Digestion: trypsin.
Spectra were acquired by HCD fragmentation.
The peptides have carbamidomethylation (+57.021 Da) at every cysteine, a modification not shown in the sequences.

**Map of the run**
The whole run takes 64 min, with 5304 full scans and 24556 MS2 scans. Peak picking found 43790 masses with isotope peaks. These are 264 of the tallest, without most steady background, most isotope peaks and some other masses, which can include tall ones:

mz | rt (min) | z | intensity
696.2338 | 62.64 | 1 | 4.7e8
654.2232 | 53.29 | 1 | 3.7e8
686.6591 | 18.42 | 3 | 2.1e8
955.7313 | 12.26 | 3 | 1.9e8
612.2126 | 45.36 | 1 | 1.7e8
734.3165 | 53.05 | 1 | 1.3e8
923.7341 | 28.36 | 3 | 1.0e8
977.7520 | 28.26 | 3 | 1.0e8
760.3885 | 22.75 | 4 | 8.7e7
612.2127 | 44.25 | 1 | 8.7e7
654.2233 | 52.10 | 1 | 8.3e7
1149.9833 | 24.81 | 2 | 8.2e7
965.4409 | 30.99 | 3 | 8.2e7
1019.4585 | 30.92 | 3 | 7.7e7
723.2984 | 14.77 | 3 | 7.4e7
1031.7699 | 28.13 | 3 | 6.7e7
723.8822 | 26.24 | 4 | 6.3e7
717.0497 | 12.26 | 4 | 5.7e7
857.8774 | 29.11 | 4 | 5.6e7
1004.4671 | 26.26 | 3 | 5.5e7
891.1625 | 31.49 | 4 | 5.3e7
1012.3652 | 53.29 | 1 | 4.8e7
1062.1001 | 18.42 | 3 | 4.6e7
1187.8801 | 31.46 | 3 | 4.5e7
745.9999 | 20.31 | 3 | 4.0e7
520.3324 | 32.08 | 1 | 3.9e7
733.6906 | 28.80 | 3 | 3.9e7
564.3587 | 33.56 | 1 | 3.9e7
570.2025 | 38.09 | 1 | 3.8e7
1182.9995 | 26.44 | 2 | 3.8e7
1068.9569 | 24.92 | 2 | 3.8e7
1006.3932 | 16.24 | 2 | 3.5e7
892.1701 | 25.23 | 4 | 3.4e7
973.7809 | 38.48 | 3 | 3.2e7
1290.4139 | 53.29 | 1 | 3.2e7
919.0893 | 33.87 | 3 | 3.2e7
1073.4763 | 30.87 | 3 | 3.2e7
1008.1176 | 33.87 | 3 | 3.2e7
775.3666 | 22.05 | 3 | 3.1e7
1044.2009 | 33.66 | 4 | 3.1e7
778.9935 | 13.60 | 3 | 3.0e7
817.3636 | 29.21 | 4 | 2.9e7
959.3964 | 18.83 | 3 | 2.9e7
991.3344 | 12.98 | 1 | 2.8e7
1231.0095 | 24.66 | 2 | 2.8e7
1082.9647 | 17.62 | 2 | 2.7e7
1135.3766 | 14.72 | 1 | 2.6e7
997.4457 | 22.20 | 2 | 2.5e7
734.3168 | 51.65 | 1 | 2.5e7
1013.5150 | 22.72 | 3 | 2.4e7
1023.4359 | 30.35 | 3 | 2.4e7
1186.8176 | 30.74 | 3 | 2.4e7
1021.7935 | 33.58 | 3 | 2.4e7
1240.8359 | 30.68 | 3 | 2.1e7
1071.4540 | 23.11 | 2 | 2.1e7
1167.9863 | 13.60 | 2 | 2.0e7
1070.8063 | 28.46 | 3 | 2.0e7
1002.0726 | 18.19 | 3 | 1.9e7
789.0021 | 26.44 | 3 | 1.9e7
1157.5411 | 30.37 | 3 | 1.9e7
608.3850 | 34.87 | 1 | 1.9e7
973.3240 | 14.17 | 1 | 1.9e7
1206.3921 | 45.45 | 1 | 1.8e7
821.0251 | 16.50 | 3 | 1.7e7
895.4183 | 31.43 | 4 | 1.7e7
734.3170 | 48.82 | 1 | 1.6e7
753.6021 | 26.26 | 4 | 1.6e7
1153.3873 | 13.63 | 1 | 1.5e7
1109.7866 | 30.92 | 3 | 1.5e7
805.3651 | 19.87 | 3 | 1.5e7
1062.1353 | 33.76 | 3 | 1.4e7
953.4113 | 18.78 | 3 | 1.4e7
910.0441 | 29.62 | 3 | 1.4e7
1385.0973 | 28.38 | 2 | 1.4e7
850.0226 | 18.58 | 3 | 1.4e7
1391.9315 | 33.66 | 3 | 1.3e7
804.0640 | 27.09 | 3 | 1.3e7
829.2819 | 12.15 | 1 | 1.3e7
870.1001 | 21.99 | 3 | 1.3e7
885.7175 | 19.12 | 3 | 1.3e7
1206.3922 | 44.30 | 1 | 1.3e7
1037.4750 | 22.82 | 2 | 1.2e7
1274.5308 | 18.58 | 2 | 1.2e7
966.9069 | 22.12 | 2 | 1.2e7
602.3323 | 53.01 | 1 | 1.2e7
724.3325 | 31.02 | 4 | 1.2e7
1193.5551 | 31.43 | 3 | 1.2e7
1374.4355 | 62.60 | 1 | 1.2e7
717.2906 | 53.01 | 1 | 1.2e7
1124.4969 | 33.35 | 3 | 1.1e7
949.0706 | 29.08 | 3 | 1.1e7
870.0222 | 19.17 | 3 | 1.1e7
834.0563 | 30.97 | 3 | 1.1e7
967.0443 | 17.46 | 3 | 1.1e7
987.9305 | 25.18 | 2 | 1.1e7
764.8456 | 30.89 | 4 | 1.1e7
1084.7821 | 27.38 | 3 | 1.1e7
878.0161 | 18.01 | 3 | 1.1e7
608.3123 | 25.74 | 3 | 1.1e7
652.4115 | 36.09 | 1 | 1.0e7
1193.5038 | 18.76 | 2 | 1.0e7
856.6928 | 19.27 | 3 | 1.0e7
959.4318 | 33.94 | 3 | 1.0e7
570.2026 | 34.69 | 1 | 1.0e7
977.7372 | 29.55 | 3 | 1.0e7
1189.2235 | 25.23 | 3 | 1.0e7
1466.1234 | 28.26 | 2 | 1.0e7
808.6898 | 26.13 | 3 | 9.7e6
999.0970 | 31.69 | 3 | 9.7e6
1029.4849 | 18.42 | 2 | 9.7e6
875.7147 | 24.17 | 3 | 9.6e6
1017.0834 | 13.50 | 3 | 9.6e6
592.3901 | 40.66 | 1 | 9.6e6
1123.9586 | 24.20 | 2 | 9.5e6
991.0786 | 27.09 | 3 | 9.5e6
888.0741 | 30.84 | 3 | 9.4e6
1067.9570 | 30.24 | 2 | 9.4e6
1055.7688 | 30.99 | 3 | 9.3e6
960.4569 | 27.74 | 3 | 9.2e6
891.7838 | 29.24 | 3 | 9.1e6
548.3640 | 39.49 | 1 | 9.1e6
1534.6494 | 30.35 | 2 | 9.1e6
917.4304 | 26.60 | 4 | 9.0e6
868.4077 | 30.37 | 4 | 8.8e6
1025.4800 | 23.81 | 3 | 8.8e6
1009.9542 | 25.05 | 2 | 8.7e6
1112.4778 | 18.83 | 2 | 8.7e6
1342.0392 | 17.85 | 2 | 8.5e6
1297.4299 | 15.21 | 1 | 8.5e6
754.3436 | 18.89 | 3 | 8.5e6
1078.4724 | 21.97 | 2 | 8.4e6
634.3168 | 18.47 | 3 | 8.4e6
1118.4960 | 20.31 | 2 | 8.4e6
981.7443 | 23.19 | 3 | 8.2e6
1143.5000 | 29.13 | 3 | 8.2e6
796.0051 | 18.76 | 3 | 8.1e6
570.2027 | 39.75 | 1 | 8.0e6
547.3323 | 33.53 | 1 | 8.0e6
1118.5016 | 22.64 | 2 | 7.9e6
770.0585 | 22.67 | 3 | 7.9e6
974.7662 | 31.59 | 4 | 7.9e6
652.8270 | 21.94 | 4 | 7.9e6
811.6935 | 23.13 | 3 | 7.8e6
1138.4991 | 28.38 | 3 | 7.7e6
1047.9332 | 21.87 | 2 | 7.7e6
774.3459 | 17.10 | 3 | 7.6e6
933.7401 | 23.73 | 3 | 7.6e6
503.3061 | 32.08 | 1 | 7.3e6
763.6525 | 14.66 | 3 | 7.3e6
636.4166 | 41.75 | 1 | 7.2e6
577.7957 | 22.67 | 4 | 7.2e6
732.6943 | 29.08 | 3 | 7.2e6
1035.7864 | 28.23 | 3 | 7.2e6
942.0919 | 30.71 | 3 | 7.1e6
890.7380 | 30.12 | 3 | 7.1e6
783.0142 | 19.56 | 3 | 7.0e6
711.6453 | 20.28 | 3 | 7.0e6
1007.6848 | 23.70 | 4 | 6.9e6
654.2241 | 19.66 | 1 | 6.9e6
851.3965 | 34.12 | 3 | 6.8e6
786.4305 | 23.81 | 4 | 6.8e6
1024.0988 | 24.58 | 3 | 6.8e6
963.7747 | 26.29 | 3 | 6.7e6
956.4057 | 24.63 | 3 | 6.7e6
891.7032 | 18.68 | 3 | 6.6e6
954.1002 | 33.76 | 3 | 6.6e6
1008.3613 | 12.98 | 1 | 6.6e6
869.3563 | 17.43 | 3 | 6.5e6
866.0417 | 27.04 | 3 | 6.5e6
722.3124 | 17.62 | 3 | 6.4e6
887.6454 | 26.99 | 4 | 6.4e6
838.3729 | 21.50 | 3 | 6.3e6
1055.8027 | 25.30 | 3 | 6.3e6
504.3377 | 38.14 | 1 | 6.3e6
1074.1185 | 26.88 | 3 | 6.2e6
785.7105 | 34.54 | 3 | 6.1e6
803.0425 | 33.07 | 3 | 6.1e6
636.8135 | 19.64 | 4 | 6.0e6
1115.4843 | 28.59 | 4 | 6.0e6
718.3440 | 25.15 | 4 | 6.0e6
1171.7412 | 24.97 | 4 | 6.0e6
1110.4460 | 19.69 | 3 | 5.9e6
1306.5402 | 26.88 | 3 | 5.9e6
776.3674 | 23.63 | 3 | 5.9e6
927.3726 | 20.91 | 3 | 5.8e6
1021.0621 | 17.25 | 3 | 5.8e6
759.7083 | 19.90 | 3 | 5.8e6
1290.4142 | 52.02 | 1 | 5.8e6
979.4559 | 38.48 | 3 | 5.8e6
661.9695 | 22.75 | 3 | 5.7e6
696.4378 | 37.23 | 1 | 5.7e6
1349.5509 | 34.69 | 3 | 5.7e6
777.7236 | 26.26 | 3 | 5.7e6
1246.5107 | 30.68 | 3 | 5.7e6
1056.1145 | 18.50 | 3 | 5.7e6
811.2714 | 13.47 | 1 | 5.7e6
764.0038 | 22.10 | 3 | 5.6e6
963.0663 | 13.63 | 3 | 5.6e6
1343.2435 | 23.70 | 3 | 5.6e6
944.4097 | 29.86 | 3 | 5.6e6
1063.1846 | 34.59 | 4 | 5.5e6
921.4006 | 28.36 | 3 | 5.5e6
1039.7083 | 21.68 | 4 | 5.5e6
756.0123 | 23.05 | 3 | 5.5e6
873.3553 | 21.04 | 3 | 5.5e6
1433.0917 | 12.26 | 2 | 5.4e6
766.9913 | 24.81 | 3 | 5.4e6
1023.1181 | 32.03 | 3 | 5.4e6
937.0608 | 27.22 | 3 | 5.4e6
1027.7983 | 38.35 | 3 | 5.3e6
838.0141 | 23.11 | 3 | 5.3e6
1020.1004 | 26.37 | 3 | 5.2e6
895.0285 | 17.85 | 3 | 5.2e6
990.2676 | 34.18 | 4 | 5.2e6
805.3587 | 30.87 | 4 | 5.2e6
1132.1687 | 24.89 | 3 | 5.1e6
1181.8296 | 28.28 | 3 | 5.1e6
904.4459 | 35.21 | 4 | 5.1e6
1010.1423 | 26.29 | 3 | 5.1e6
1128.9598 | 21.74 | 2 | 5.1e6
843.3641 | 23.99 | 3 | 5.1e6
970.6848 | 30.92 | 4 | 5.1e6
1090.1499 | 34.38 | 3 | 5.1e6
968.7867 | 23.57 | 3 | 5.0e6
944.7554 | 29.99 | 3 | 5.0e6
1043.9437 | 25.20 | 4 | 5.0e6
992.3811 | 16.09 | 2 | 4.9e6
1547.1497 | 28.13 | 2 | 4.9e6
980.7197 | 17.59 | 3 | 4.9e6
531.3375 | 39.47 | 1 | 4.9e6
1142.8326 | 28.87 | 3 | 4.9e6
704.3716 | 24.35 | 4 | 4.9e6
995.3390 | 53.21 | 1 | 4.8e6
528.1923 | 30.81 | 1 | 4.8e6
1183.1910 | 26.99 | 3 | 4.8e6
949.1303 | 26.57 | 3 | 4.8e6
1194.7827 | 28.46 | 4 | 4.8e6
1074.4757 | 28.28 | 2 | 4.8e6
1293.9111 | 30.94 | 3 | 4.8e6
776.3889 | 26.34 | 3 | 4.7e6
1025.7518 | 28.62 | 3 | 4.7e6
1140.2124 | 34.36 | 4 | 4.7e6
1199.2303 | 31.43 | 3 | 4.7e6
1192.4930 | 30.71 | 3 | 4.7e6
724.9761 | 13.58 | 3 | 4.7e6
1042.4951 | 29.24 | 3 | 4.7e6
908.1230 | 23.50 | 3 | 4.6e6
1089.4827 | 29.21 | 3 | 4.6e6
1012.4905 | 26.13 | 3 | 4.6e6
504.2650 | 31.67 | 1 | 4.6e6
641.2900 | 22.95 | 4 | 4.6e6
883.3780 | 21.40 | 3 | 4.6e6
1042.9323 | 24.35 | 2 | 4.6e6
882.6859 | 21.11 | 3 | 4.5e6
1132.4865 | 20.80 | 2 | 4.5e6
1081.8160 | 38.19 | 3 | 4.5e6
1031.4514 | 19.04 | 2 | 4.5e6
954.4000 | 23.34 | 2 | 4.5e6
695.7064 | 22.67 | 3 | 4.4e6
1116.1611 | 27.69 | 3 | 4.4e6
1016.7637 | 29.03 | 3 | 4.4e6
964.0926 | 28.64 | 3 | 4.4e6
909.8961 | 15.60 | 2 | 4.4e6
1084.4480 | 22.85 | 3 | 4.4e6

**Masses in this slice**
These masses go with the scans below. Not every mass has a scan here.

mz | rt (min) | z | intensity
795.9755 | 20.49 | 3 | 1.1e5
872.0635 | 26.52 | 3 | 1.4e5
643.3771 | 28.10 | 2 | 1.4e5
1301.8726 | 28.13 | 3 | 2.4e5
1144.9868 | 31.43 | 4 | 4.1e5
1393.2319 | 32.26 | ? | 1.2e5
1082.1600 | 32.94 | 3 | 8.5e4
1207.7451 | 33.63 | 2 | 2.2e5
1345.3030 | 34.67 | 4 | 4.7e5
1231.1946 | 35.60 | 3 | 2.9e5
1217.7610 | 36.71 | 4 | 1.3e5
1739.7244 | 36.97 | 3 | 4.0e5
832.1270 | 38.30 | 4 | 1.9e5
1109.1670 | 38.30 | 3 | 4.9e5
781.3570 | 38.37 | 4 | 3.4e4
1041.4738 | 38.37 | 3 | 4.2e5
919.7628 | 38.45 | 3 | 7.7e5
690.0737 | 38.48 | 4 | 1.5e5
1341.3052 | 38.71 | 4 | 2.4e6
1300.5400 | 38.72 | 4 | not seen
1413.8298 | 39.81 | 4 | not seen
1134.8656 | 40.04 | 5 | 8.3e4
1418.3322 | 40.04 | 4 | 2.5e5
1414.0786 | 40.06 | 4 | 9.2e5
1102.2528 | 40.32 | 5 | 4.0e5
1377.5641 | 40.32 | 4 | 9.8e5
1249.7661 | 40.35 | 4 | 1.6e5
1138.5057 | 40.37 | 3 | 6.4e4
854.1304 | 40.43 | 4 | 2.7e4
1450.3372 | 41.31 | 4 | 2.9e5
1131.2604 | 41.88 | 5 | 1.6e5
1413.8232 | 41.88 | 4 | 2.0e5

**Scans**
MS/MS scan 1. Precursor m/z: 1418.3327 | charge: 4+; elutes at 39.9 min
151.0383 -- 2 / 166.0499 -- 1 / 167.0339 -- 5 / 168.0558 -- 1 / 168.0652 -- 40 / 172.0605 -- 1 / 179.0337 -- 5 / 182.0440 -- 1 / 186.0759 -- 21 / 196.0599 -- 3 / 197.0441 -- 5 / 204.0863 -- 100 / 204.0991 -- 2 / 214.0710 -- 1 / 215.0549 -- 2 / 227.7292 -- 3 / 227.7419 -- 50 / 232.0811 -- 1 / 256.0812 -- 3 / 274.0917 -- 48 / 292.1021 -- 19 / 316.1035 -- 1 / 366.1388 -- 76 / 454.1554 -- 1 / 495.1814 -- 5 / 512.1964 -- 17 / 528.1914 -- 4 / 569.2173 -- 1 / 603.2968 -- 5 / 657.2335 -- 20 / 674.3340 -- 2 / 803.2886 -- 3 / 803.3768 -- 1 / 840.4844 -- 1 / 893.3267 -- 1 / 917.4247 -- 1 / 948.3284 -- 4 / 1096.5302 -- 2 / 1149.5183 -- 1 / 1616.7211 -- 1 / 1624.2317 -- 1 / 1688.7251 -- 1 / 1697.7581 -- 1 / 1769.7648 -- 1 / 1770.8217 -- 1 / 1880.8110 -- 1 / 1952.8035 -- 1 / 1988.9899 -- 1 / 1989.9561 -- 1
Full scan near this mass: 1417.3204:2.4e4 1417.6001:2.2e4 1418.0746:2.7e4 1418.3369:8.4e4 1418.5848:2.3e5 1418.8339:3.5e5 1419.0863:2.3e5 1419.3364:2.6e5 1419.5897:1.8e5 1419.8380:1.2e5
Marked peaks: HexNAc oxonium (204.0863); HexHexNAc oxonium (366.1388); NeuAc-H2O oxonium (274.0917); HexNAc-2H2O oxonium (168.0652); HexNAc-H2O oxonium (186.0759); HexHexNAcNeuAc oxonium (657.2335); NeuAc oxonium (292.1021); HexHexNAcFuc oxonium (512.1964); y5 (603.2968); Hex2HexNAc oxonium (528.1914); y6 (674.3340); Y1^2+ (1096.5302); b8 (840.4844); y10 (1149.5183); y8 (917.4247); y7 (803.3768); Y0 (1988.9899)
Peptide: AVISLLNETMNEAPEETK with an N-glycan of about 3680 Da, composition not settled, taking the precursor as the M+1 isotope peak, 0.90

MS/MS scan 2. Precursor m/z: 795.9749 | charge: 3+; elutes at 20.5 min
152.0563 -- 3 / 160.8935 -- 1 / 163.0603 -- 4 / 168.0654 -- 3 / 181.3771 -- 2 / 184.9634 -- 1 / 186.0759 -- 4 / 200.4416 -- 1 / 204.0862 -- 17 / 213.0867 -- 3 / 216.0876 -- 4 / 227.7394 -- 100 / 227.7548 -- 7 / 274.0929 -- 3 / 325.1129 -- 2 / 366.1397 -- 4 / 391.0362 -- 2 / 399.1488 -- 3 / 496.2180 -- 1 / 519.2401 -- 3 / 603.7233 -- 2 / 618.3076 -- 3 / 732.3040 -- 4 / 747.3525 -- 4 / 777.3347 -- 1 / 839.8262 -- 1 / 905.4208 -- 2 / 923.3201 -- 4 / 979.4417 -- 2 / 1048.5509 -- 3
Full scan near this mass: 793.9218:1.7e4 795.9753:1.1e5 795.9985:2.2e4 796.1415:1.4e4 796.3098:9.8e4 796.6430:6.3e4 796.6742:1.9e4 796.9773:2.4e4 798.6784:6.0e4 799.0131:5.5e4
Marked peaks: b9 (923.3201); y13^2+ (732.3040); y6 (747.3525); y5 (618.3076); y4 (519.2401); y8 (905.4208)
Peptide: QDESSSSSDPDADCSAEVDEQK, 0.60

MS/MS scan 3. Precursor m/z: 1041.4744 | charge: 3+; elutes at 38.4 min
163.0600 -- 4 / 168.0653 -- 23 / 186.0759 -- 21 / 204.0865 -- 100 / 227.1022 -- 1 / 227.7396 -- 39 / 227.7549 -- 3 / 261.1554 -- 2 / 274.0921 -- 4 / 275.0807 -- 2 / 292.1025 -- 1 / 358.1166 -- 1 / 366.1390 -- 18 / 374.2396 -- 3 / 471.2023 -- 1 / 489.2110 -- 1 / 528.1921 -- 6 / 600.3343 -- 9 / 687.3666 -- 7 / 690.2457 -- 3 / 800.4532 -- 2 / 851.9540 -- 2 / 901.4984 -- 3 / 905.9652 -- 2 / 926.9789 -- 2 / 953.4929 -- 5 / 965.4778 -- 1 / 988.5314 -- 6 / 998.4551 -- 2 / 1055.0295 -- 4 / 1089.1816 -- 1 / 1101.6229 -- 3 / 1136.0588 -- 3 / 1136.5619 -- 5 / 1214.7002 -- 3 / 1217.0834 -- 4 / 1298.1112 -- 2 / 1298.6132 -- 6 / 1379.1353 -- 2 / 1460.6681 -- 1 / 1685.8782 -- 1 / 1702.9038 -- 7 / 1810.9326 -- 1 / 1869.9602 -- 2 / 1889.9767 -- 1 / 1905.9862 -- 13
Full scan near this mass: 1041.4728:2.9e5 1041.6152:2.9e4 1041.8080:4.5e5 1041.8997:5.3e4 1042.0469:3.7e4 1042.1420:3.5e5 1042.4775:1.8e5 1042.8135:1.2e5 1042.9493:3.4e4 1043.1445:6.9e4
Marked peaks: HexNAc oxonium (204.0865); HexNAc-2H2O oxonium (168.0653); HexNAc-H2O oxonium (186.0759); HexHexNAc oxonium (366.1390); Y1 (1905.9862); y6 (600.3343); Y0 (1702.9038); y7 (687.3666); Y5^2+ 13C (1298.6132); y10 (988.5314); Hex2HexNAc oxonium (528.1921); Y3^2+ 13C (1136.5619); Y1^2+ (953.4929); Y2^2+ (1055.0295); Y4^2+ (1217.0834); y11 (1101.6229); Y3^2+ (1136.0588); y9 (901.4984); y4 (374.2396); y12 (1214.7002); Y5^2+ (1298.1112); y8 (800.4532); Y0^2+ (851.9540); b2 (275.0807); y3 (261.1554); b4 (489.2110); b3-18 (358.1166); b4-18 (471.2023); internal PE (227.1022)
Peptide: NCTLLLSTLSPELGGK carrying about 1420 Da of N-glycan of unsettled composition, 0.90

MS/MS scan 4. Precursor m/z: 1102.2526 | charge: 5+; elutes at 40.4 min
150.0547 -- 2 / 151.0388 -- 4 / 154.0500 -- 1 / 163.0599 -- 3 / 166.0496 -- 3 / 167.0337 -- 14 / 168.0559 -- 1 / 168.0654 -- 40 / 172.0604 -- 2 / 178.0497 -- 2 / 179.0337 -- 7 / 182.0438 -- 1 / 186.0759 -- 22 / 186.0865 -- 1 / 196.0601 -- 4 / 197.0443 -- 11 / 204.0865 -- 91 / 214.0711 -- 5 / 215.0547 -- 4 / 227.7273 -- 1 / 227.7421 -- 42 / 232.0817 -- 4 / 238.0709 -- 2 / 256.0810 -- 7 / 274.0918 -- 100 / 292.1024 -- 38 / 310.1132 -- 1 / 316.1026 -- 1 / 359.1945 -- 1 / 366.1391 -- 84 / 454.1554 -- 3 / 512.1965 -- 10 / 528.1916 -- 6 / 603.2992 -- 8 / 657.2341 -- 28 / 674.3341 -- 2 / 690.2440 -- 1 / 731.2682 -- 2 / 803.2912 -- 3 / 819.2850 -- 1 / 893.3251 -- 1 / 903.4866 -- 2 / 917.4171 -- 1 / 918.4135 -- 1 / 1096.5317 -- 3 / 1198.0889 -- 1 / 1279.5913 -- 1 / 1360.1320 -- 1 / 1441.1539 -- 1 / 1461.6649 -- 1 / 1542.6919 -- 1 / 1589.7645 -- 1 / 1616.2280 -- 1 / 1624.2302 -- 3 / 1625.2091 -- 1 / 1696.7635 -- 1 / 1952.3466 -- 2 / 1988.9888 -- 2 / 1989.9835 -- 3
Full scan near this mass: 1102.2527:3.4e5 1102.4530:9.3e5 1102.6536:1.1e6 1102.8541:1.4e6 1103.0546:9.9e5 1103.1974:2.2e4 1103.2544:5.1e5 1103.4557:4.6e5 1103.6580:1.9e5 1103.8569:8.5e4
Marked peaks: no assignments
Peptide: unknown

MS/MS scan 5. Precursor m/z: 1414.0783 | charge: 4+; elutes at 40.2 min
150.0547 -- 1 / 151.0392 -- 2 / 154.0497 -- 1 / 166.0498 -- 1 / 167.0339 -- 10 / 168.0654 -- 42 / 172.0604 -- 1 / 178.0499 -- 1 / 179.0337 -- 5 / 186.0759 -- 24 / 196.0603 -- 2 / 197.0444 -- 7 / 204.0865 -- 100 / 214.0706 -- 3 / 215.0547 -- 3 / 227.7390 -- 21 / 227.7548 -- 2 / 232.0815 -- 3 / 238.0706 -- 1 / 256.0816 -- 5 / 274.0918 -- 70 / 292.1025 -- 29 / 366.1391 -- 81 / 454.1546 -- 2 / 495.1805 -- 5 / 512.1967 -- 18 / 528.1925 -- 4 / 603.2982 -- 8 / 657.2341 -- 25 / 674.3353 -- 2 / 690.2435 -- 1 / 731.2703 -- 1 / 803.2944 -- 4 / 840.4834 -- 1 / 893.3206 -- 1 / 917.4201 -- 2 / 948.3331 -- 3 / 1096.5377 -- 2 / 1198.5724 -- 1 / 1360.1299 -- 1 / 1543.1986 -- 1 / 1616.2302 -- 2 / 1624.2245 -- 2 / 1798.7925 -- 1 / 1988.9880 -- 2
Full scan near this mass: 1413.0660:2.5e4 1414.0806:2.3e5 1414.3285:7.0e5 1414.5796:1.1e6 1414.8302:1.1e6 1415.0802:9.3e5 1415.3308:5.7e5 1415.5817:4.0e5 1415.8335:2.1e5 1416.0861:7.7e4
Marked peaks: HexNAc oxonium (204.0865); HexHexNAc oxonium (366.1391); NeuAc-H2O oxonium (274.0918); HexNAc-2H2O oxonium (168.0654); NeuAc oxonium (292.1025); HexHexNAcNeuAc oxonium (657.2341); HexNAc-H2O oxonium (186.0759); HexHexNAcFuc oxonium (512.1967); y5 (603.2982); Hex2HexNAc oxonium (528.1925); y6 (674.3353); Y0 (1988.9880); y8 (917.4201); Y1^2+ (1096.5377); b8 (840.4834); Y4^2+ (1360.1299)
Peptide: AVISLLN(+3663.29)ETMNEAPEETK selected as M+1, 0.90

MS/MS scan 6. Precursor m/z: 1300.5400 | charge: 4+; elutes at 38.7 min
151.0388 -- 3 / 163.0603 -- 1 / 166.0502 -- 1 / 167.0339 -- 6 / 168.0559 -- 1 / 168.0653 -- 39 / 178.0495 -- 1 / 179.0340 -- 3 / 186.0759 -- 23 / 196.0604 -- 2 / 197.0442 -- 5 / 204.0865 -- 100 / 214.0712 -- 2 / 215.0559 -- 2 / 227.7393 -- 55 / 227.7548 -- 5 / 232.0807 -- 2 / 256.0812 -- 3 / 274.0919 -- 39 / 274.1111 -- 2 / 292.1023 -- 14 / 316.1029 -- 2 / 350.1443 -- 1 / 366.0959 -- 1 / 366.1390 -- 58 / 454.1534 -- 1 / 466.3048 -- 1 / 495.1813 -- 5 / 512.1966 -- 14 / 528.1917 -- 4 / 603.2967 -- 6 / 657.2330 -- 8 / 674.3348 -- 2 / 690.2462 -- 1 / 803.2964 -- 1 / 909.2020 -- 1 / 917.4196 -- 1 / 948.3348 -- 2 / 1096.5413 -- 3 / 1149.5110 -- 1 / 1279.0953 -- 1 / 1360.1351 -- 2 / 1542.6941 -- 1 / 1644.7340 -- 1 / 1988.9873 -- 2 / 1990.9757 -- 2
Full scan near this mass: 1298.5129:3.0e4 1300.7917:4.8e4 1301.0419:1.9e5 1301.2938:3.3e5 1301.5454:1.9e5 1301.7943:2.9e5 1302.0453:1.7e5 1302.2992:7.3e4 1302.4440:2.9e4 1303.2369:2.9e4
Marked peaks: HexNAc oxonium (204.0865); HexHexNAc oxonium (366.1390); HexNAc-2H2O oxonium (168.0653); NeuAc-H2O oxonium (274.0919); HexNAc-H2O oxonium (186.0759); NeuAc oxonium (292.1023); HexHexNAcFuc oxonium (512.1966); HexHexNAcNeuAc oxonium (657.2330); y5 (603.2967); Hex2HexNAc oxonium (528.1917); Y1^2+ (1096.5413); y6 (674.3348); Y0 (1988.9873); Y4^2+ (1360.1351); y10 (1149.5110); y8 (917.4196); b5-18 (466.3048); Y3^2+ (1279.0953)
Peptide: AVISLLN(+3210.14)ETMNEAPEETK, 0.90

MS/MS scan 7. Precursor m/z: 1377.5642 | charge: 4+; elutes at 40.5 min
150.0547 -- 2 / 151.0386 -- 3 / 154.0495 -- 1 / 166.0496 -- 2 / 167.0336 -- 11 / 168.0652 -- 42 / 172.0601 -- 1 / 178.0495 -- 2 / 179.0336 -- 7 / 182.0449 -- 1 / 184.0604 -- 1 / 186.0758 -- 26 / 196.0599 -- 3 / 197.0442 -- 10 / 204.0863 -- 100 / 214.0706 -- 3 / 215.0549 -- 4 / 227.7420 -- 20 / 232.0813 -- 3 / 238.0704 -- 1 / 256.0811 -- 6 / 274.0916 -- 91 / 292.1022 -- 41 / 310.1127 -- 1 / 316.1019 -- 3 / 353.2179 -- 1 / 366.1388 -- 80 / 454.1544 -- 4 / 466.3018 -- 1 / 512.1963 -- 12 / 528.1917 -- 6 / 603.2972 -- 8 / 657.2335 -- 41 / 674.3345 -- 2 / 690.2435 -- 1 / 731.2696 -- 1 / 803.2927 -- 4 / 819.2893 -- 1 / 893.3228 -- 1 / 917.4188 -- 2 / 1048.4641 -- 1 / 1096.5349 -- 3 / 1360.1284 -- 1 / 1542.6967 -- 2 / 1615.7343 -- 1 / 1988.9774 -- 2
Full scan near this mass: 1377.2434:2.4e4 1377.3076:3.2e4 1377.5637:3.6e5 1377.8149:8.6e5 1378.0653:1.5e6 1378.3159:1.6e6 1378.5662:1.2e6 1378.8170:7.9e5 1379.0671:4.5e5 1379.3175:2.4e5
Marked peaks: HexNAc oxonium (204.0863); NeuAc-H2O oxonium (274.0916); HexHexNAc oxonium (366.1388); HexNAc-2H2O oxonium (168.0652); HexHexNAcNeuAc oxonium (657.2335); NeuAc oxonium (292.1022); HexNAc-H2O oxonium (186.0758); HexHexNAcFuc oxonium (512.1963); y5 (603.2972); Hex2HexNAc oxonium (528.1917); Y1^2+ (1096.5349); y6 (674.3345); Y0 (1988.9774); y8 (917.4188); b5-18 (466.3018); b4-18 (353.2179); Y4^2+ (1360.1284); y9 (1048.4641)
Peptide: AVISLLNETMNEAPEETK plus an N-glycan near 3518 Da; its composition is open, 0.90

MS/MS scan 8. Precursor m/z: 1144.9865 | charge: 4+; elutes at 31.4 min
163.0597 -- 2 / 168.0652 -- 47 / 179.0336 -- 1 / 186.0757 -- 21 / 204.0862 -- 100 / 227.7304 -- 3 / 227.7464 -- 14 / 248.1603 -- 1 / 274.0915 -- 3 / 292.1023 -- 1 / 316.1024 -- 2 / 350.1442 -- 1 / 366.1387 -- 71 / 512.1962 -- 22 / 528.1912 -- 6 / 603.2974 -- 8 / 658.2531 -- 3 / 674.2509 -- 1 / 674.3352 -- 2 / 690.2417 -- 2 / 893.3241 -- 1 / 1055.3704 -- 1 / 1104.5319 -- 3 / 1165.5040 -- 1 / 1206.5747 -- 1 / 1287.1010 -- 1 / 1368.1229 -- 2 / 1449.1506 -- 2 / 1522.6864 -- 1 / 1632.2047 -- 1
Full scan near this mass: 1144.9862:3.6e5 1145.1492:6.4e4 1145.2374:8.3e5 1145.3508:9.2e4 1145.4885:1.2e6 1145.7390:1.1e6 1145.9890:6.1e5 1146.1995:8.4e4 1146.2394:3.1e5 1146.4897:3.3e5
Marked peaks: HexNAc oxonium (204.0862); HexHexNAc oxonium (366.1387); HexNAc-2H2O oxonium (168.0652); HexHexNAcFuc oxonium (512.1962); HexNAc-H2O oxonium (186.0757); y5 (603.2974); Hex2HexNAc oxonium (528.1912); Y1^2+ (1104.5319); NeuAc-H2O oxonium (274.0915); y6 (674.3352); Y4^2+ (1368.1229); Y5^2+ (1449.1506); Y3^2+ (1287.1010); y10 (1165.5040); NeuAc oxonium (292.1023); y2 (248.1603)
Peptide: AVISLLNETM(+15.99)NEAPEETK with an N-glycan of about 2571 Da, composition not settled, taking the precursor as the M+1 isotope peak, 0.90

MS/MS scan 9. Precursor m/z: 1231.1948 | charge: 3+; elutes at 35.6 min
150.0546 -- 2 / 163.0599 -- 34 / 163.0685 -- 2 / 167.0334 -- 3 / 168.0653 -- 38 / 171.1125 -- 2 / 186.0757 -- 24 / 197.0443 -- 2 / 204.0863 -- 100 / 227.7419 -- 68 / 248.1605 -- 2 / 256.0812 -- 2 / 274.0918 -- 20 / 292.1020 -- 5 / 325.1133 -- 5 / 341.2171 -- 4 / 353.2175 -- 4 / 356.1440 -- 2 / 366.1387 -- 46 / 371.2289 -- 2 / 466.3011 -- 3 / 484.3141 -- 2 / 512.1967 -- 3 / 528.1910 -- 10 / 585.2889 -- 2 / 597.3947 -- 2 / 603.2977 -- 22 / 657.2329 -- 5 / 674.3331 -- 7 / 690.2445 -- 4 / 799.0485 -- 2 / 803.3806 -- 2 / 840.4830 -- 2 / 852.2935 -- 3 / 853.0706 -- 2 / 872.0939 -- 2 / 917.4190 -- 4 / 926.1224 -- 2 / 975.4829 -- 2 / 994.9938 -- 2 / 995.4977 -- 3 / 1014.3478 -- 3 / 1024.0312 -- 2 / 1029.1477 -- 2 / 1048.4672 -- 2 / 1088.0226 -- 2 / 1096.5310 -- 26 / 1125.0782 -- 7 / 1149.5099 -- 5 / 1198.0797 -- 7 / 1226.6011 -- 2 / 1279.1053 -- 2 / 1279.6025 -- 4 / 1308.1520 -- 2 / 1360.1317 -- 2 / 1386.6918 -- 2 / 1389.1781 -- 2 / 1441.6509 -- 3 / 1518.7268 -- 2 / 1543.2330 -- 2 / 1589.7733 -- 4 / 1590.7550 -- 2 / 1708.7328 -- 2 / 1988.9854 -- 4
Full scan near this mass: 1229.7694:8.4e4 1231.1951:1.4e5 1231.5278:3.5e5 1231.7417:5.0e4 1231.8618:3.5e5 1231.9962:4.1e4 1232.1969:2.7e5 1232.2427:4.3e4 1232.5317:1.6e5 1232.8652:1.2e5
Marked peaks: HexNAc oxonium (204.0863); HexHexNAc oxonium (366.1387); HexNAc-2H2O oxonium (168.0653); Y1^2+ (1096.5310); HexNAc-H2O oxonium (186.0757); y5 (603.2977); Hex2HexNAc oxonium (528.1910); Y2^2+ (1198.0797); y6 (674.3331); y10 (1149.5099); b4-18 (353.2175); internal LLN (341.2171); Y0 (1988.9854); Y3^2+ 13C (1279.6025); y8 (917.4190); b5-18 (466.3011); Y0^2+ 13C (995.4977); y9 (1048.4672); Y2^3+ (799.0485); b5 (484.3141); y7 (803.3806); y5-18 (585.2889); b13 (1386.6918); b4 (371.2289); Y3^2+ (1279.1053); Y3^3+ (853.0706); b2 (171.1125); y2 (248.1605); b8 (840.4830); internal PEE (356.1440); Y0^2+ (994.9938); b6 (597.3947); Y4^2+ (1360.1317)
Peptide: AVISLLNETMNEAPEETK plus an N-glycan near 1703 Da; its composition is open, 0.90

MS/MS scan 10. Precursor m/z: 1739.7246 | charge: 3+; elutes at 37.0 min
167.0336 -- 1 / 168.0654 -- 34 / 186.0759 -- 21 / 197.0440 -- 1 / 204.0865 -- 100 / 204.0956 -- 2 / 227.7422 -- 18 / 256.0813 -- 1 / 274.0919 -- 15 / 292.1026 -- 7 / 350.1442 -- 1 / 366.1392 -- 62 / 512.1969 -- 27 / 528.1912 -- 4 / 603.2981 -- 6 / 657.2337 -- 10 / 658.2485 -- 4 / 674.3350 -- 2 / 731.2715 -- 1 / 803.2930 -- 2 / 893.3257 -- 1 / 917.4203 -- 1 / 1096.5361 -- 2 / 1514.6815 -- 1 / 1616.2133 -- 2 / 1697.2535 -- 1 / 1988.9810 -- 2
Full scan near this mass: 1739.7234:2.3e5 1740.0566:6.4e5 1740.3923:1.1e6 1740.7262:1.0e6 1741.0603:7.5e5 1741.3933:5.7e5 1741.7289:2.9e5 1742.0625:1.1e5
Marked peaks: no assignments
Peptide: no reliable match

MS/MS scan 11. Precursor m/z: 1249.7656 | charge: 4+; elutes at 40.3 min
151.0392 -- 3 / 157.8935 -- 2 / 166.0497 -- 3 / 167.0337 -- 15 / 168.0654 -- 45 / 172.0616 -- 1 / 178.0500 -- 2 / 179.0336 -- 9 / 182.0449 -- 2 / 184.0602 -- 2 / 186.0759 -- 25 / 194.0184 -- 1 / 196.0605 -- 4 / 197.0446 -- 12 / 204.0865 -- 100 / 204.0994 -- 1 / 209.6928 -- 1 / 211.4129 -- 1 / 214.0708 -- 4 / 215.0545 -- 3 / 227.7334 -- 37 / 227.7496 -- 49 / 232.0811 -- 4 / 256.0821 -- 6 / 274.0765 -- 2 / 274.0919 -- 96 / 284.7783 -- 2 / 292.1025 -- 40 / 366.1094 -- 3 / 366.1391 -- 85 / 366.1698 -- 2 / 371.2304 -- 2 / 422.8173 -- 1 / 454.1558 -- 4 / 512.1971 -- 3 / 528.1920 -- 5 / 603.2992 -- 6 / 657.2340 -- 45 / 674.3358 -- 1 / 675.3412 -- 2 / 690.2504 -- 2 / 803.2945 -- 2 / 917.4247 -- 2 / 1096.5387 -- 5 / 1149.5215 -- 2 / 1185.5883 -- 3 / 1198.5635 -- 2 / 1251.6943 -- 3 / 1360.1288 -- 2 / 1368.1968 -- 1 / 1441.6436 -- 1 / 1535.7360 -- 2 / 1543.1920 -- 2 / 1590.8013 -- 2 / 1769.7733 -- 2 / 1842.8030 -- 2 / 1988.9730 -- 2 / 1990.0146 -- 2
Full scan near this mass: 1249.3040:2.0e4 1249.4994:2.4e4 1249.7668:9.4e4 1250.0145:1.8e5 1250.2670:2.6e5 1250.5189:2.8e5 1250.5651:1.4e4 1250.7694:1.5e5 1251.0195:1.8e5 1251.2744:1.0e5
Marked peaks: HexNAc oxonium (204.0865); NeuAc-H2O oxonium (274.0919); HexHexNAc oxonium (366.1391); HexHexNAcNeuAc oxonium (657.2340); HexNAc-2H2O oxonium (168.0654); NeuAc oxonium (292.1025); HexNAc-H2O oxonium (186.0759); y5 (603.2992); Hex2HexNAc oxonium (528.1920); Y1^2+ (1096.5387); HexHexNAcFuc oxonium (512.1971); Y4^2+ (1360.1288); y8 (917.4247); y10 (1149.5215); Y0 (1988.9730); b4 (371.2304); y6 (674.3358)
Peptide: AVISLLN(+3007.06)ETMNEAPEETK, 0.90

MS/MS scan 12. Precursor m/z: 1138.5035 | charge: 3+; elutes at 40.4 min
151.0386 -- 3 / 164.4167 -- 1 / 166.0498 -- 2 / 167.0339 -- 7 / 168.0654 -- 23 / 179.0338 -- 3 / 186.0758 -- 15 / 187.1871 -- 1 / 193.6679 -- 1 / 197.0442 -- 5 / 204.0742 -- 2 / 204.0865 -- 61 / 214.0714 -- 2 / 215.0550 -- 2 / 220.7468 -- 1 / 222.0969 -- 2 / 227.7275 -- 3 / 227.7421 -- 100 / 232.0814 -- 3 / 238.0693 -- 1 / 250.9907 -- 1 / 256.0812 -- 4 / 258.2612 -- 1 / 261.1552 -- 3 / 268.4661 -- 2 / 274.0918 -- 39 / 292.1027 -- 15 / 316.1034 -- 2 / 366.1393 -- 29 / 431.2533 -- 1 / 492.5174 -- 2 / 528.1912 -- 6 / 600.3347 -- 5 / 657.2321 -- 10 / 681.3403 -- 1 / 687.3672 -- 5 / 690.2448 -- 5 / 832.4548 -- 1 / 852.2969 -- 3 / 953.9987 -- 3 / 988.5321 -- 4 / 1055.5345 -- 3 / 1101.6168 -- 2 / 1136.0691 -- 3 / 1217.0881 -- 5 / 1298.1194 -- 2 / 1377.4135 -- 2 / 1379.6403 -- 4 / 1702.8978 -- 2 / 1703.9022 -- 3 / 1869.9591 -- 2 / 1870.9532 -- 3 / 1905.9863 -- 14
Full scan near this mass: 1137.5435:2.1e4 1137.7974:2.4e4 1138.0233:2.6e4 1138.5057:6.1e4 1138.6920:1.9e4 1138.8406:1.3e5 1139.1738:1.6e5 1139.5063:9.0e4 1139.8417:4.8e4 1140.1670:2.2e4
Marked peaks: HexNAc oxonium (204.0865); NeuAc-H2O oxonium (274.0918); HexHexNAc oxonium (366.1393); HexNAc-2H2O oxonium (168.0654); NeuAc oxonium (292.1027); HexNAc-H2O oxonium (186.0758); Y1 (1905.9863); HexHexNAcNeuAc oxonium (657.2321); Hex2HexNAc oxonium (528.1912); y6 (600.3347); y7 (687.3672); Y4^2+ (1217.0881); y10 (988.5321); Y0 13C (1703.9022); y3 (261.1552); Y3^2+ (1136.0691); Y0 (1702.8978); y11 (1101.6168); Y5^2+ (1298.1194)
Peptide: N(+1710.60)CTLLLSTLSPELGGK, 0.90

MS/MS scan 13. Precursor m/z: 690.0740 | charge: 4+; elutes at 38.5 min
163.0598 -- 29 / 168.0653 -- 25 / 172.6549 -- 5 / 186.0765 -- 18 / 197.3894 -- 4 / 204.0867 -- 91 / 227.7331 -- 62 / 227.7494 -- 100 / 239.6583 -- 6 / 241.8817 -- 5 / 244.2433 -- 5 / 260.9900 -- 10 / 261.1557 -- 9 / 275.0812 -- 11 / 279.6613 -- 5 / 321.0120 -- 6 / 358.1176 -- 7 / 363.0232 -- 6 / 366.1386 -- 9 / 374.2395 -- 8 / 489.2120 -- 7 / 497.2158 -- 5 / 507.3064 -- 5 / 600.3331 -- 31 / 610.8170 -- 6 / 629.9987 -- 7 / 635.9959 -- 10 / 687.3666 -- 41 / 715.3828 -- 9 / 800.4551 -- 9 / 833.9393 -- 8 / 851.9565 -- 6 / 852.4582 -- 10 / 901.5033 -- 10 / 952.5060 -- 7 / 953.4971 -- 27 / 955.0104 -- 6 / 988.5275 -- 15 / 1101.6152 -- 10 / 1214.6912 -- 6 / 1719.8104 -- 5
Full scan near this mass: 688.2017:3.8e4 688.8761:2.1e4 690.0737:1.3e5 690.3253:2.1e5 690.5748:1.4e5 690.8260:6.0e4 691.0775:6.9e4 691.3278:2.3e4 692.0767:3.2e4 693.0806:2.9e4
Marked peaks: HexNAc oxonium (204.0867); y7 (687.3666); y6 (600.3331); Y1^2+ (953.4971); HexNAc-2H2O oxonium (168.0653); HexNAc-H2O oxonium (186.0765); y10 (988.5275); b2 (275.0812); Y0^2+ 13C (852.4582); y9 (901.5033); Y1^3+ (635.9959); y11 (1101.6152); HexHexNAc oxonium (366.1386); y8 (800.4551); y3 (261.1557); b6 (715.3828); y4 (374.2395); b4 (489.2120); b3-18 (358.1176); y12 (1214.6912); Y0^2+ (851.9565)
Peptide: N(+1054.37)CTLLLSTLSPELGGK, 0.90

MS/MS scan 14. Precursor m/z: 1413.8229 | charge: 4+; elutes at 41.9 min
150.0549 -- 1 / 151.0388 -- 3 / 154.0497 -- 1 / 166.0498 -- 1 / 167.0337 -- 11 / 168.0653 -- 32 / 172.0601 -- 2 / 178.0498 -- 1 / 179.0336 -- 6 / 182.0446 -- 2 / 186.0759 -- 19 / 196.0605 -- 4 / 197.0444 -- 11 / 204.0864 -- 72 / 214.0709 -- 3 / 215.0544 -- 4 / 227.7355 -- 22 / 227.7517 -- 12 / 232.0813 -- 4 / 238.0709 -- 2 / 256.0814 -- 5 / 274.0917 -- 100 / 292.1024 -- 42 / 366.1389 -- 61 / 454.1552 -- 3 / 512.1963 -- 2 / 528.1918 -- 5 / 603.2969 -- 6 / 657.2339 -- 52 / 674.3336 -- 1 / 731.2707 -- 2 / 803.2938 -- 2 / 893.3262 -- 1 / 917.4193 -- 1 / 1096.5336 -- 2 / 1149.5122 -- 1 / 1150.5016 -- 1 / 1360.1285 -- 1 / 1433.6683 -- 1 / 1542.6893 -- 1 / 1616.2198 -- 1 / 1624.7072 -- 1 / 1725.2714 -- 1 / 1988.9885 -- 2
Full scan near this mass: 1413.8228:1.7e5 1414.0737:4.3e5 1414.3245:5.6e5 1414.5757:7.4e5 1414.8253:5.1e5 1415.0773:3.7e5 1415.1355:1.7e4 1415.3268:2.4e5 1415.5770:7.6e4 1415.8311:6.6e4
Marked peaks: NeuAc-H2O oxonium (274.0917); HexNAc oxonium (204.0864); HexHexNAc oxonium (366.1389); HexHexNAcNeuAc oxonium (657.2339); NeuAc oxonium (292.1024); HexNAc-2H2O oxonium (168.0653); HexNAc-H2O oxonium (186.0759); y5 (603.2969); Hex2HexNAc oxonium (528.1918); Y1^2+ (1096.5336); Y0 (1988.9885); HexHexNAcFuc oxonium (512.1963); y6 (674.3336); Y4^2+ (1360.1285); y10 (1149.5122); y8 (917.4193)
Peptide: AVISLLN(+3663.29)ETMNEAPEETK, 0.90

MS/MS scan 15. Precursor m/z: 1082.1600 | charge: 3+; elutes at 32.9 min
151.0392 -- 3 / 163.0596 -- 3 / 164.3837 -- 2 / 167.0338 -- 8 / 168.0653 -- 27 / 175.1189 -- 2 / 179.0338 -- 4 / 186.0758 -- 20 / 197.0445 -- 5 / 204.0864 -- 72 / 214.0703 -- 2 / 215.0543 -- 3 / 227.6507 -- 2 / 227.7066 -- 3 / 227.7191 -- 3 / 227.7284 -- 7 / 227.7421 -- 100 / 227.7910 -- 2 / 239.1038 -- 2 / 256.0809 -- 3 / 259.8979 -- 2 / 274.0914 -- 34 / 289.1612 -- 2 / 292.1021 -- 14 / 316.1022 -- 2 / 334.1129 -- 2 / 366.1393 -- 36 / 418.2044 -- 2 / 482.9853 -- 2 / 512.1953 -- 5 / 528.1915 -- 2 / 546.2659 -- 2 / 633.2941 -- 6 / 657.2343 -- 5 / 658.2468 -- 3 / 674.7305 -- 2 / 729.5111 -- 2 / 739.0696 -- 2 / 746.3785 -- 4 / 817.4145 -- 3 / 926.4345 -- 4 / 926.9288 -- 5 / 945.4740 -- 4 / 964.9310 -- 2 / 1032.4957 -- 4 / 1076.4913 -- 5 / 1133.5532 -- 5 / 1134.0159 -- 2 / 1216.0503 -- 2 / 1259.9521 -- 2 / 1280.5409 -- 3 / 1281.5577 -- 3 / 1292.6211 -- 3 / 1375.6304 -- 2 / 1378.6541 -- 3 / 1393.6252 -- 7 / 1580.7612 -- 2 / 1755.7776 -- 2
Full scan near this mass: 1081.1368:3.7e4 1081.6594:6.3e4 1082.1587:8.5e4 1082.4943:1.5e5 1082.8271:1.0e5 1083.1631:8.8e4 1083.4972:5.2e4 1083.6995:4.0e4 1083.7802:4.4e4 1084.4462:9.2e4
Marked peaks: b14 (1393.6252); y6 (633.2941); y20^2+ 13C (926.9288); y12 (1133.5532); parent-17^3+ (1076.4913); y20^2+ (926.4345); y7 (746.3785); y10 (945.4740); y8 (817.4145); y15 (1378.6541); b13 (1280.5409); y5 (546.2659); y3 (289.1612); y4 (418.2044); y1 (175.1189)
Peptide: QSGVANEGTDTGYLPASSMSSATSGAALSQEGGR, 0.90

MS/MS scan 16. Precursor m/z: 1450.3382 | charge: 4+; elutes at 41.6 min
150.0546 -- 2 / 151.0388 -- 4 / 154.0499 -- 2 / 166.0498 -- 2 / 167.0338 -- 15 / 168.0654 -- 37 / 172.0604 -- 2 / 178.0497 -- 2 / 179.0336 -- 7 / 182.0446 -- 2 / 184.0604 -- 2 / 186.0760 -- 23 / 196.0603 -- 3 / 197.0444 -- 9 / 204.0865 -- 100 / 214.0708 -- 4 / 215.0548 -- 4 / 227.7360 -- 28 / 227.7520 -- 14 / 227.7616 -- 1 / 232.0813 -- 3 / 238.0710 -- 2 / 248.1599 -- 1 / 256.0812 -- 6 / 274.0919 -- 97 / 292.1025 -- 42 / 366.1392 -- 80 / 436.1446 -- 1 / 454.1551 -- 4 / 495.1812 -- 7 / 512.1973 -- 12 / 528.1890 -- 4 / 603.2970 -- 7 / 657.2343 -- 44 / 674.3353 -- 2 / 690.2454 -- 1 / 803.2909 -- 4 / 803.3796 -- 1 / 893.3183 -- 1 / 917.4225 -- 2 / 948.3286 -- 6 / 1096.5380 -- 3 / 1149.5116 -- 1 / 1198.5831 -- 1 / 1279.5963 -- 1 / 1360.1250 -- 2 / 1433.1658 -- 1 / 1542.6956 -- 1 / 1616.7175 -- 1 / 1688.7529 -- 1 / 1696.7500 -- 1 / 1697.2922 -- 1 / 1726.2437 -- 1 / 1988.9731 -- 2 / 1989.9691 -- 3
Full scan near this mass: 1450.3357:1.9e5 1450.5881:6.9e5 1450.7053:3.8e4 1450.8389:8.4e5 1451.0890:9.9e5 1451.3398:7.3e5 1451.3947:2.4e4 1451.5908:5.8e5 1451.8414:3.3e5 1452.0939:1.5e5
Marked peaks: HexNAc oxonium (204.0865); NeuAc-H2O oxonium (274.0919); HexHexNAc oxonium (366.1392); HexHexNAcNeuAc oxonium (657.2343); NeuAc oxonium (292.1025); HexNAc-2H2O oxonium (168.0654); HexNAc-H2O oxonium (186.0760); HexHexNAcFuc oxonium (512.1973); y5 (603.2970); Hex2HexNAc oxonium (528.1890); Y0 13C (1989.9691); Y1^2+ (1096.5380); Y4^2+ (1360.1250); Y0 (1988.9731); y6 (674.3353); y8 (917.4225); y7 (803.3796); y2 (248.1599); y10 (1149.5116)
Peptide: AVISLLNETMNEAPEETK, glycosylated (about 3809 Da of glycan, composition uncertain), 0.90

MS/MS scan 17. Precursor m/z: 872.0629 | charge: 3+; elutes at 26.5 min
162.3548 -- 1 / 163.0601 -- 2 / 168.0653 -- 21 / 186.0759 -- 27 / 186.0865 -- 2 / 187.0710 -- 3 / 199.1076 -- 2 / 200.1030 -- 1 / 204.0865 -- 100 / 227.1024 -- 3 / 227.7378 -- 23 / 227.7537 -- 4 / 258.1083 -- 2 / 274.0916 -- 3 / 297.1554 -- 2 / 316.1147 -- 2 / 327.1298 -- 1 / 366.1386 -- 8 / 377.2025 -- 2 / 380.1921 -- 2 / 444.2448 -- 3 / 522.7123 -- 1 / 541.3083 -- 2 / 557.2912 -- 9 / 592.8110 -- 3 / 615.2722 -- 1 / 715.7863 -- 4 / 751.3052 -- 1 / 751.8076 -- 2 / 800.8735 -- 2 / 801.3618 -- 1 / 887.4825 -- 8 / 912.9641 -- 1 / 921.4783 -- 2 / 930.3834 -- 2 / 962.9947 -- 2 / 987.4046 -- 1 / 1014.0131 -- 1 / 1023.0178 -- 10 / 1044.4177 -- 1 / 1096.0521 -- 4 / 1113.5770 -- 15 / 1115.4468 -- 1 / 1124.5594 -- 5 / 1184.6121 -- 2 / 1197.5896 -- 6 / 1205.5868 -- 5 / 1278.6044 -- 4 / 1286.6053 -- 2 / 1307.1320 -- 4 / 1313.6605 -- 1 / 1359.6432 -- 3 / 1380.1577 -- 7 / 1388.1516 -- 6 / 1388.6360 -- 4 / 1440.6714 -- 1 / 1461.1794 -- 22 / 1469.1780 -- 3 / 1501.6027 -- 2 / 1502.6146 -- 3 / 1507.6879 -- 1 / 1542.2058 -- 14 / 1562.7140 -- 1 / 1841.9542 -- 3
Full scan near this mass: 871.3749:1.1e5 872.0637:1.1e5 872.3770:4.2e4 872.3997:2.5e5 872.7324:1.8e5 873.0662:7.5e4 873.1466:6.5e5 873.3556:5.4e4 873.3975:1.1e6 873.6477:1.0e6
Marked peaks: y10 (1113.5770); y10^2+ (557.2912); y8 (887.4825); y8^2+ (444.2448); b16 13C (1502.6146); y11^2+ (592.8110); b16 (1501.6027); b9 (930.3834); y11 (1184.6121); y3 (377.2025); b6 (615.2722); b11 (1044.4177); b10 (987.4046); y12 (1313.6605)
Peptide: AAEQSQDAEGGAGEEAPEPAQTLTEK, 0.90

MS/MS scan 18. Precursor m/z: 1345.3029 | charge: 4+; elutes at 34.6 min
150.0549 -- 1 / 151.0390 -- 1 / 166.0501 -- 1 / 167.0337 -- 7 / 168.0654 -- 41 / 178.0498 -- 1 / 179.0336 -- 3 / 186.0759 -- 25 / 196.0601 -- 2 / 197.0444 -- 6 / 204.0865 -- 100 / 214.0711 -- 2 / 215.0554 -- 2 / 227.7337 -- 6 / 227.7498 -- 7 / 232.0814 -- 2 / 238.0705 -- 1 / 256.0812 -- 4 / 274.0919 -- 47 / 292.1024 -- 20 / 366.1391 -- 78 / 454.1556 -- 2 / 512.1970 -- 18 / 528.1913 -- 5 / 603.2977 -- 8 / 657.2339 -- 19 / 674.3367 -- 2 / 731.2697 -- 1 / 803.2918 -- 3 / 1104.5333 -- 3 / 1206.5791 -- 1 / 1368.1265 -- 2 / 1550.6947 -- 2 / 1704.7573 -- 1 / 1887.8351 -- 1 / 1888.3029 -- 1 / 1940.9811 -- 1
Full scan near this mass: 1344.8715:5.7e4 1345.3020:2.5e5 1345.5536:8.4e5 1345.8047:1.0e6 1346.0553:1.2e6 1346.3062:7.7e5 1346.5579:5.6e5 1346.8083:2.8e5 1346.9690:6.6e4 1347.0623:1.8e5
Marked peaks: no assignments
Peptide: unknown

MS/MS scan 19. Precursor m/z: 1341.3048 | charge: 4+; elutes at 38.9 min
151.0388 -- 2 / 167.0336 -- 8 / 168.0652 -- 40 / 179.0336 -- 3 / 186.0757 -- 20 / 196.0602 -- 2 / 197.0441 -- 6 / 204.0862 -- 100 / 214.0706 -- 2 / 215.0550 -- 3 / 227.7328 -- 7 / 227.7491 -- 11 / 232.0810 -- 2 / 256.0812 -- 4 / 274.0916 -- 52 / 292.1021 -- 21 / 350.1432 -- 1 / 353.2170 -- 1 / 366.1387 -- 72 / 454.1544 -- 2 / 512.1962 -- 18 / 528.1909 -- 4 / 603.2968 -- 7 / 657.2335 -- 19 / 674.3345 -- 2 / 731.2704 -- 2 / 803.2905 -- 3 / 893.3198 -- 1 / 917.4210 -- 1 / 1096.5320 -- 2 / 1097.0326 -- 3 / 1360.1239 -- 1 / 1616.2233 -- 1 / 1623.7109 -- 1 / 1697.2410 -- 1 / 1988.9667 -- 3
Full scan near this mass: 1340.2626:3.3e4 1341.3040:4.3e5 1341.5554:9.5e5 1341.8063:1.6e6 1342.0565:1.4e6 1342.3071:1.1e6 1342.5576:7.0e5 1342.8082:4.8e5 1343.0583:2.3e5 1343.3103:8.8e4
Marked peaks: no assignments
Peptide: not identified

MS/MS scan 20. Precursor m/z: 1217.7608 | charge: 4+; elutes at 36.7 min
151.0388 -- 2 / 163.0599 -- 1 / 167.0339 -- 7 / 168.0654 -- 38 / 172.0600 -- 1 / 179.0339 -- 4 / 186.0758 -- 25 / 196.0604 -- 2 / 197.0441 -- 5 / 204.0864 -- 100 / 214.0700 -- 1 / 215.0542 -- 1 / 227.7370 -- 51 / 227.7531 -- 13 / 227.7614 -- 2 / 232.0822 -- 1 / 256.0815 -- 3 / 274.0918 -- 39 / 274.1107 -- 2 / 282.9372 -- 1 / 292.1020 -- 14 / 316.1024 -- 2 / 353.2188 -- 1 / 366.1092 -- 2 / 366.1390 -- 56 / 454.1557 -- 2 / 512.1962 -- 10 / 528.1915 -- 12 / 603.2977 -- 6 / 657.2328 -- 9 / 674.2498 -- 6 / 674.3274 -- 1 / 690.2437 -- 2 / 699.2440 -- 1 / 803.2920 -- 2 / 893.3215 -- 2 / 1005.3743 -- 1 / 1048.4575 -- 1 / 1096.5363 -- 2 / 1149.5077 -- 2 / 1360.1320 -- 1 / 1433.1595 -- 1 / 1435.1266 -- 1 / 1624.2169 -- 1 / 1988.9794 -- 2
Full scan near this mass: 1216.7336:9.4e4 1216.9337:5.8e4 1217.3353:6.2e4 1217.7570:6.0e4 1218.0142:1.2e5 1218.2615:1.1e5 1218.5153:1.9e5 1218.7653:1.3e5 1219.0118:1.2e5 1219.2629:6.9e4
Marked peaks: HexNAc oxonium (204.0864); HexHexNAc oxonium (366.1390); NeuAc-H2O oxonium (274.0918); HexNAc-2H2O oxonium (168.0654); HexNAc-H2O oxonium (186.0758); NeuAc oxonium (292.1020); Hex2HexNAc oxonium (528.1915); HexHexNAcFuc oxonium (512.1962); HexHexNAcNeuAc oxonium (657.2328); y5 (603.2977); Y1^2+ (1096.5363); y10 (1149.5077); Y0 (1988.9794); y6 (674.3274); Y4^2+ (1360.1320); b4-18 (353.2188); y9 (1048.4575)
Peptide: AVISLLN(+2878.02)ETMNEAPEETK selected as M+1, 0.90

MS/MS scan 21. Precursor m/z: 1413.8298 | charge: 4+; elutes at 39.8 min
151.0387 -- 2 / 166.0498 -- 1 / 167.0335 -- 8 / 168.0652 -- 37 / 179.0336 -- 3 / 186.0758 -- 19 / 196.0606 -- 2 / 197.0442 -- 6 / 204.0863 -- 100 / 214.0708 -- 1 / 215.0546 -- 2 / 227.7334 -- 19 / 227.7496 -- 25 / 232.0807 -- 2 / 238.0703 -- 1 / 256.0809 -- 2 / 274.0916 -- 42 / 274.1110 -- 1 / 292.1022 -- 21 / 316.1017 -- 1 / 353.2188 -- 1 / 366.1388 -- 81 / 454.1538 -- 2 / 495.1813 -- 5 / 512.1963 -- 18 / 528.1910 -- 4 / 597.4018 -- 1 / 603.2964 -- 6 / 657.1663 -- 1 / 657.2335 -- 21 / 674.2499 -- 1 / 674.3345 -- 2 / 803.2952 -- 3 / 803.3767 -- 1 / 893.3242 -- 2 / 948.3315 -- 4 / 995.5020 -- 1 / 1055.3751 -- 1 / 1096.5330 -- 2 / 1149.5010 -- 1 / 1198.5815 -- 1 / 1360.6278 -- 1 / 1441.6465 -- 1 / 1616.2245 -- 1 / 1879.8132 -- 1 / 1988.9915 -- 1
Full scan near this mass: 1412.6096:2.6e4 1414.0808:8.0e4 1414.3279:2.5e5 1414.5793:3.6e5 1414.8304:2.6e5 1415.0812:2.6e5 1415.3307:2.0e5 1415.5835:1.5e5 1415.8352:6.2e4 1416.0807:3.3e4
Marked peaks: HexNAc oxonium (204.0863); HexHexNAc oxonium (366.1388); NeuAc-H2O oxonium (274.0916); HexNAc-2H2O oxonium (168.0652); HexHexNAcNeuAc oxonium (657.2335); NeuAc oxonium (292.1022); HexNAc-H2O oxonium (186.0758); HexHexNAcFuc oxonium (512.1963); y5 (603.2964); Hex2HexNAc oxonium (528.1910); Y1^2+ (1096.5330); y6 (674.3345); Y0 (1988.9915); b4-18 (353.2188); y10 (1149.5010); y7 (803.3767); b6 (597.4018)
Peptide: AVISLLN(+3663.29)ETMNEAPEETK, 0.90

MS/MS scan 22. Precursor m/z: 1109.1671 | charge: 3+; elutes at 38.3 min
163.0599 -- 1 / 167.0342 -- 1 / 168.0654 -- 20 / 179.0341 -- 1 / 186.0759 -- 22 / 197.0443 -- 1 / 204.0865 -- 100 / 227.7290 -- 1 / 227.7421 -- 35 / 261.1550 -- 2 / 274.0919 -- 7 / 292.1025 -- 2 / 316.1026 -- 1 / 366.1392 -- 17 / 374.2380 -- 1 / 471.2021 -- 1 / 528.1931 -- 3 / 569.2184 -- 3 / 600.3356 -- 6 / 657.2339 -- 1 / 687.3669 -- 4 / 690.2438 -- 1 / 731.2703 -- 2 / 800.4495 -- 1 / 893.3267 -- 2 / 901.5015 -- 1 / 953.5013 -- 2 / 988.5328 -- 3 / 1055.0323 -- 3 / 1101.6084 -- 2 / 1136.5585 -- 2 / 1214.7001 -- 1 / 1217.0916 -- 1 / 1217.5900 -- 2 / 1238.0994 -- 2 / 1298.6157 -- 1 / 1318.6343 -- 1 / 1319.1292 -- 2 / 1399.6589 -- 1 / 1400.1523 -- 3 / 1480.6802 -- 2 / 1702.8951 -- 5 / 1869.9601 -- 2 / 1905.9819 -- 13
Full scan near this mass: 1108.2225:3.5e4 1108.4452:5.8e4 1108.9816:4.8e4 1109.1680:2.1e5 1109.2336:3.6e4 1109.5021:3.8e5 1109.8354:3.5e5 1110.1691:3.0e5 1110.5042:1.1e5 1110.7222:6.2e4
Marked peaks: HexNAc oxonium (204.0865); HexNAc-H2O oxonium (186.0759); HexNAc-2H2O oxonium (168.0654); HexHexNAc oxonium (366.1392); Y1 (1905.9819); y6 (600.3356); Y0 (1702.8951); y7 (687.3669); y10 (988.5328); Hex2HexNAc oxonium (528.1931); Y2^2+ (1055.0323); y11 (1101.6084); y3 (261.1550); Y1^2+ (953.5013); Y4^2+ 13C (1217.5900); y8 (800.4495); b4-18 (471.2021); y4 (374.2380); y12 (1214.7001); y9 (901.5015); Y4^2+ (1217.0916)
Peptide: NCTLLLSTLSPELGGK with an N-glycan of about 1623 Da, composition not settled, 0.90

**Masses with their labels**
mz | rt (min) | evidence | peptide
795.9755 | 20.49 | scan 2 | QDESSSSSDPDADCSAEVDEQK (uncertain)
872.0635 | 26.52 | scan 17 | AAEQSQDAEGGAGEEAPEPAQTLTEK
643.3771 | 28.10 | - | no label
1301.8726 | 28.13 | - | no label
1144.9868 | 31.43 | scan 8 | AVISLLNETM(+15.99)NEAPEETK with an N-glycan of about 2571 Da, composition not settled, taking the precursor as the M+1 isotope peak
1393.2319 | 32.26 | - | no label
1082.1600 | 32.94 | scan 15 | QSGVANEGTDTGYLPASSMSSATSGAALSQEGGR
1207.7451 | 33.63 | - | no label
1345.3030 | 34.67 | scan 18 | no label
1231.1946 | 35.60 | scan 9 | AVISLLNETMNEAPEETK with an N-glycan of about 1703 Da, composition not settled
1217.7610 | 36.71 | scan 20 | AVISLLN(+2878.02)ETMNEAPEETK selected as M+1
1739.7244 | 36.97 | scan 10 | no label
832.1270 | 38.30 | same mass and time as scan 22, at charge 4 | NCTLLLSTLSPELGGK, glycosylated (about 1623 Da of glycan, composition uncertain)
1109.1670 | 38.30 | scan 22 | NCTLLLSTLSPELGGK, glycosylated (about 1623 Da of glycan, composition uncertain)
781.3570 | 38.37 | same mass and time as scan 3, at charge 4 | NCTLLLSTLSPELGGK, glycosylated (about 1420 Da of glycan, composition uncertain)
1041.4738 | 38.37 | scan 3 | NCTLLLSTLSPELGGK, glycosylated (about 1420 Da of glycan, composition uncertain)
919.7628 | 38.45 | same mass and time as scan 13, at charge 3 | N(+1054.37)CTLLLSTLSPELGGK
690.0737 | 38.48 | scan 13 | N(+1054.37)CTLLLSTLSPELGGK
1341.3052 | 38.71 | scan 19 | no label
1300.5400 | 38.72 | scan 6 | AVISLLN(+3210.14)ETMNEAPEETK
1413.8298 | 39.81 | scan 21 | AVISLLN(+3663.29)ETMNEAPEETK
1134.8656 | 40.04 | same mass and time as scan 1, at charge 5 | AVISLLNETMNEAPEETK plus an N-glycan near 3680 Da; its composition is open, taking the precursor as the M+1 isotope peak
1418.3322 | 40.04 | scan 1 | AVISLLNETMNEAPEETK plus an N-glycan near 3680 Da; its composition is open, taking the precursor as the M+1 isotope peak
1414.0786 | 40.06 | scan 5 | AVISLLN(+3663.29)ETMNEAPEETK selected as M+1
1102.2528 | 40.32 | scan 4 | no label
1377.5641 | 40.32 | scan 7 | AVISLLNETMNEAPEETK with an N-glycan of about 3518 Da, composition not settled
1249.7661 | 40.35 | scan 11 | AVISLLN(+3007.06)ETMNEAPEETK
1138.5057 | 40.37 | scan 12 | N(+1710.60)CTLLLSTLSPELGGK
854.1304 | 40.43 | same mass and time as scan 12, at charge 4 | N(+1710.60)CTLLLSTLSPELGGK
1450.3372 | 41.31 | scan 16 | AVISLLNETMNEAPEETK, glycosylated (about 3809 Da of glycan, composition uncertain)
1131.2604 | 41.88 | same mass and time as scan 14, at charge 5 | AVISLLN(+3663.29)ETMNEAPEETK
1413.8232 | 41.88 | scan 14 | AVISLLN(+3663.29)ETMNEAPEETK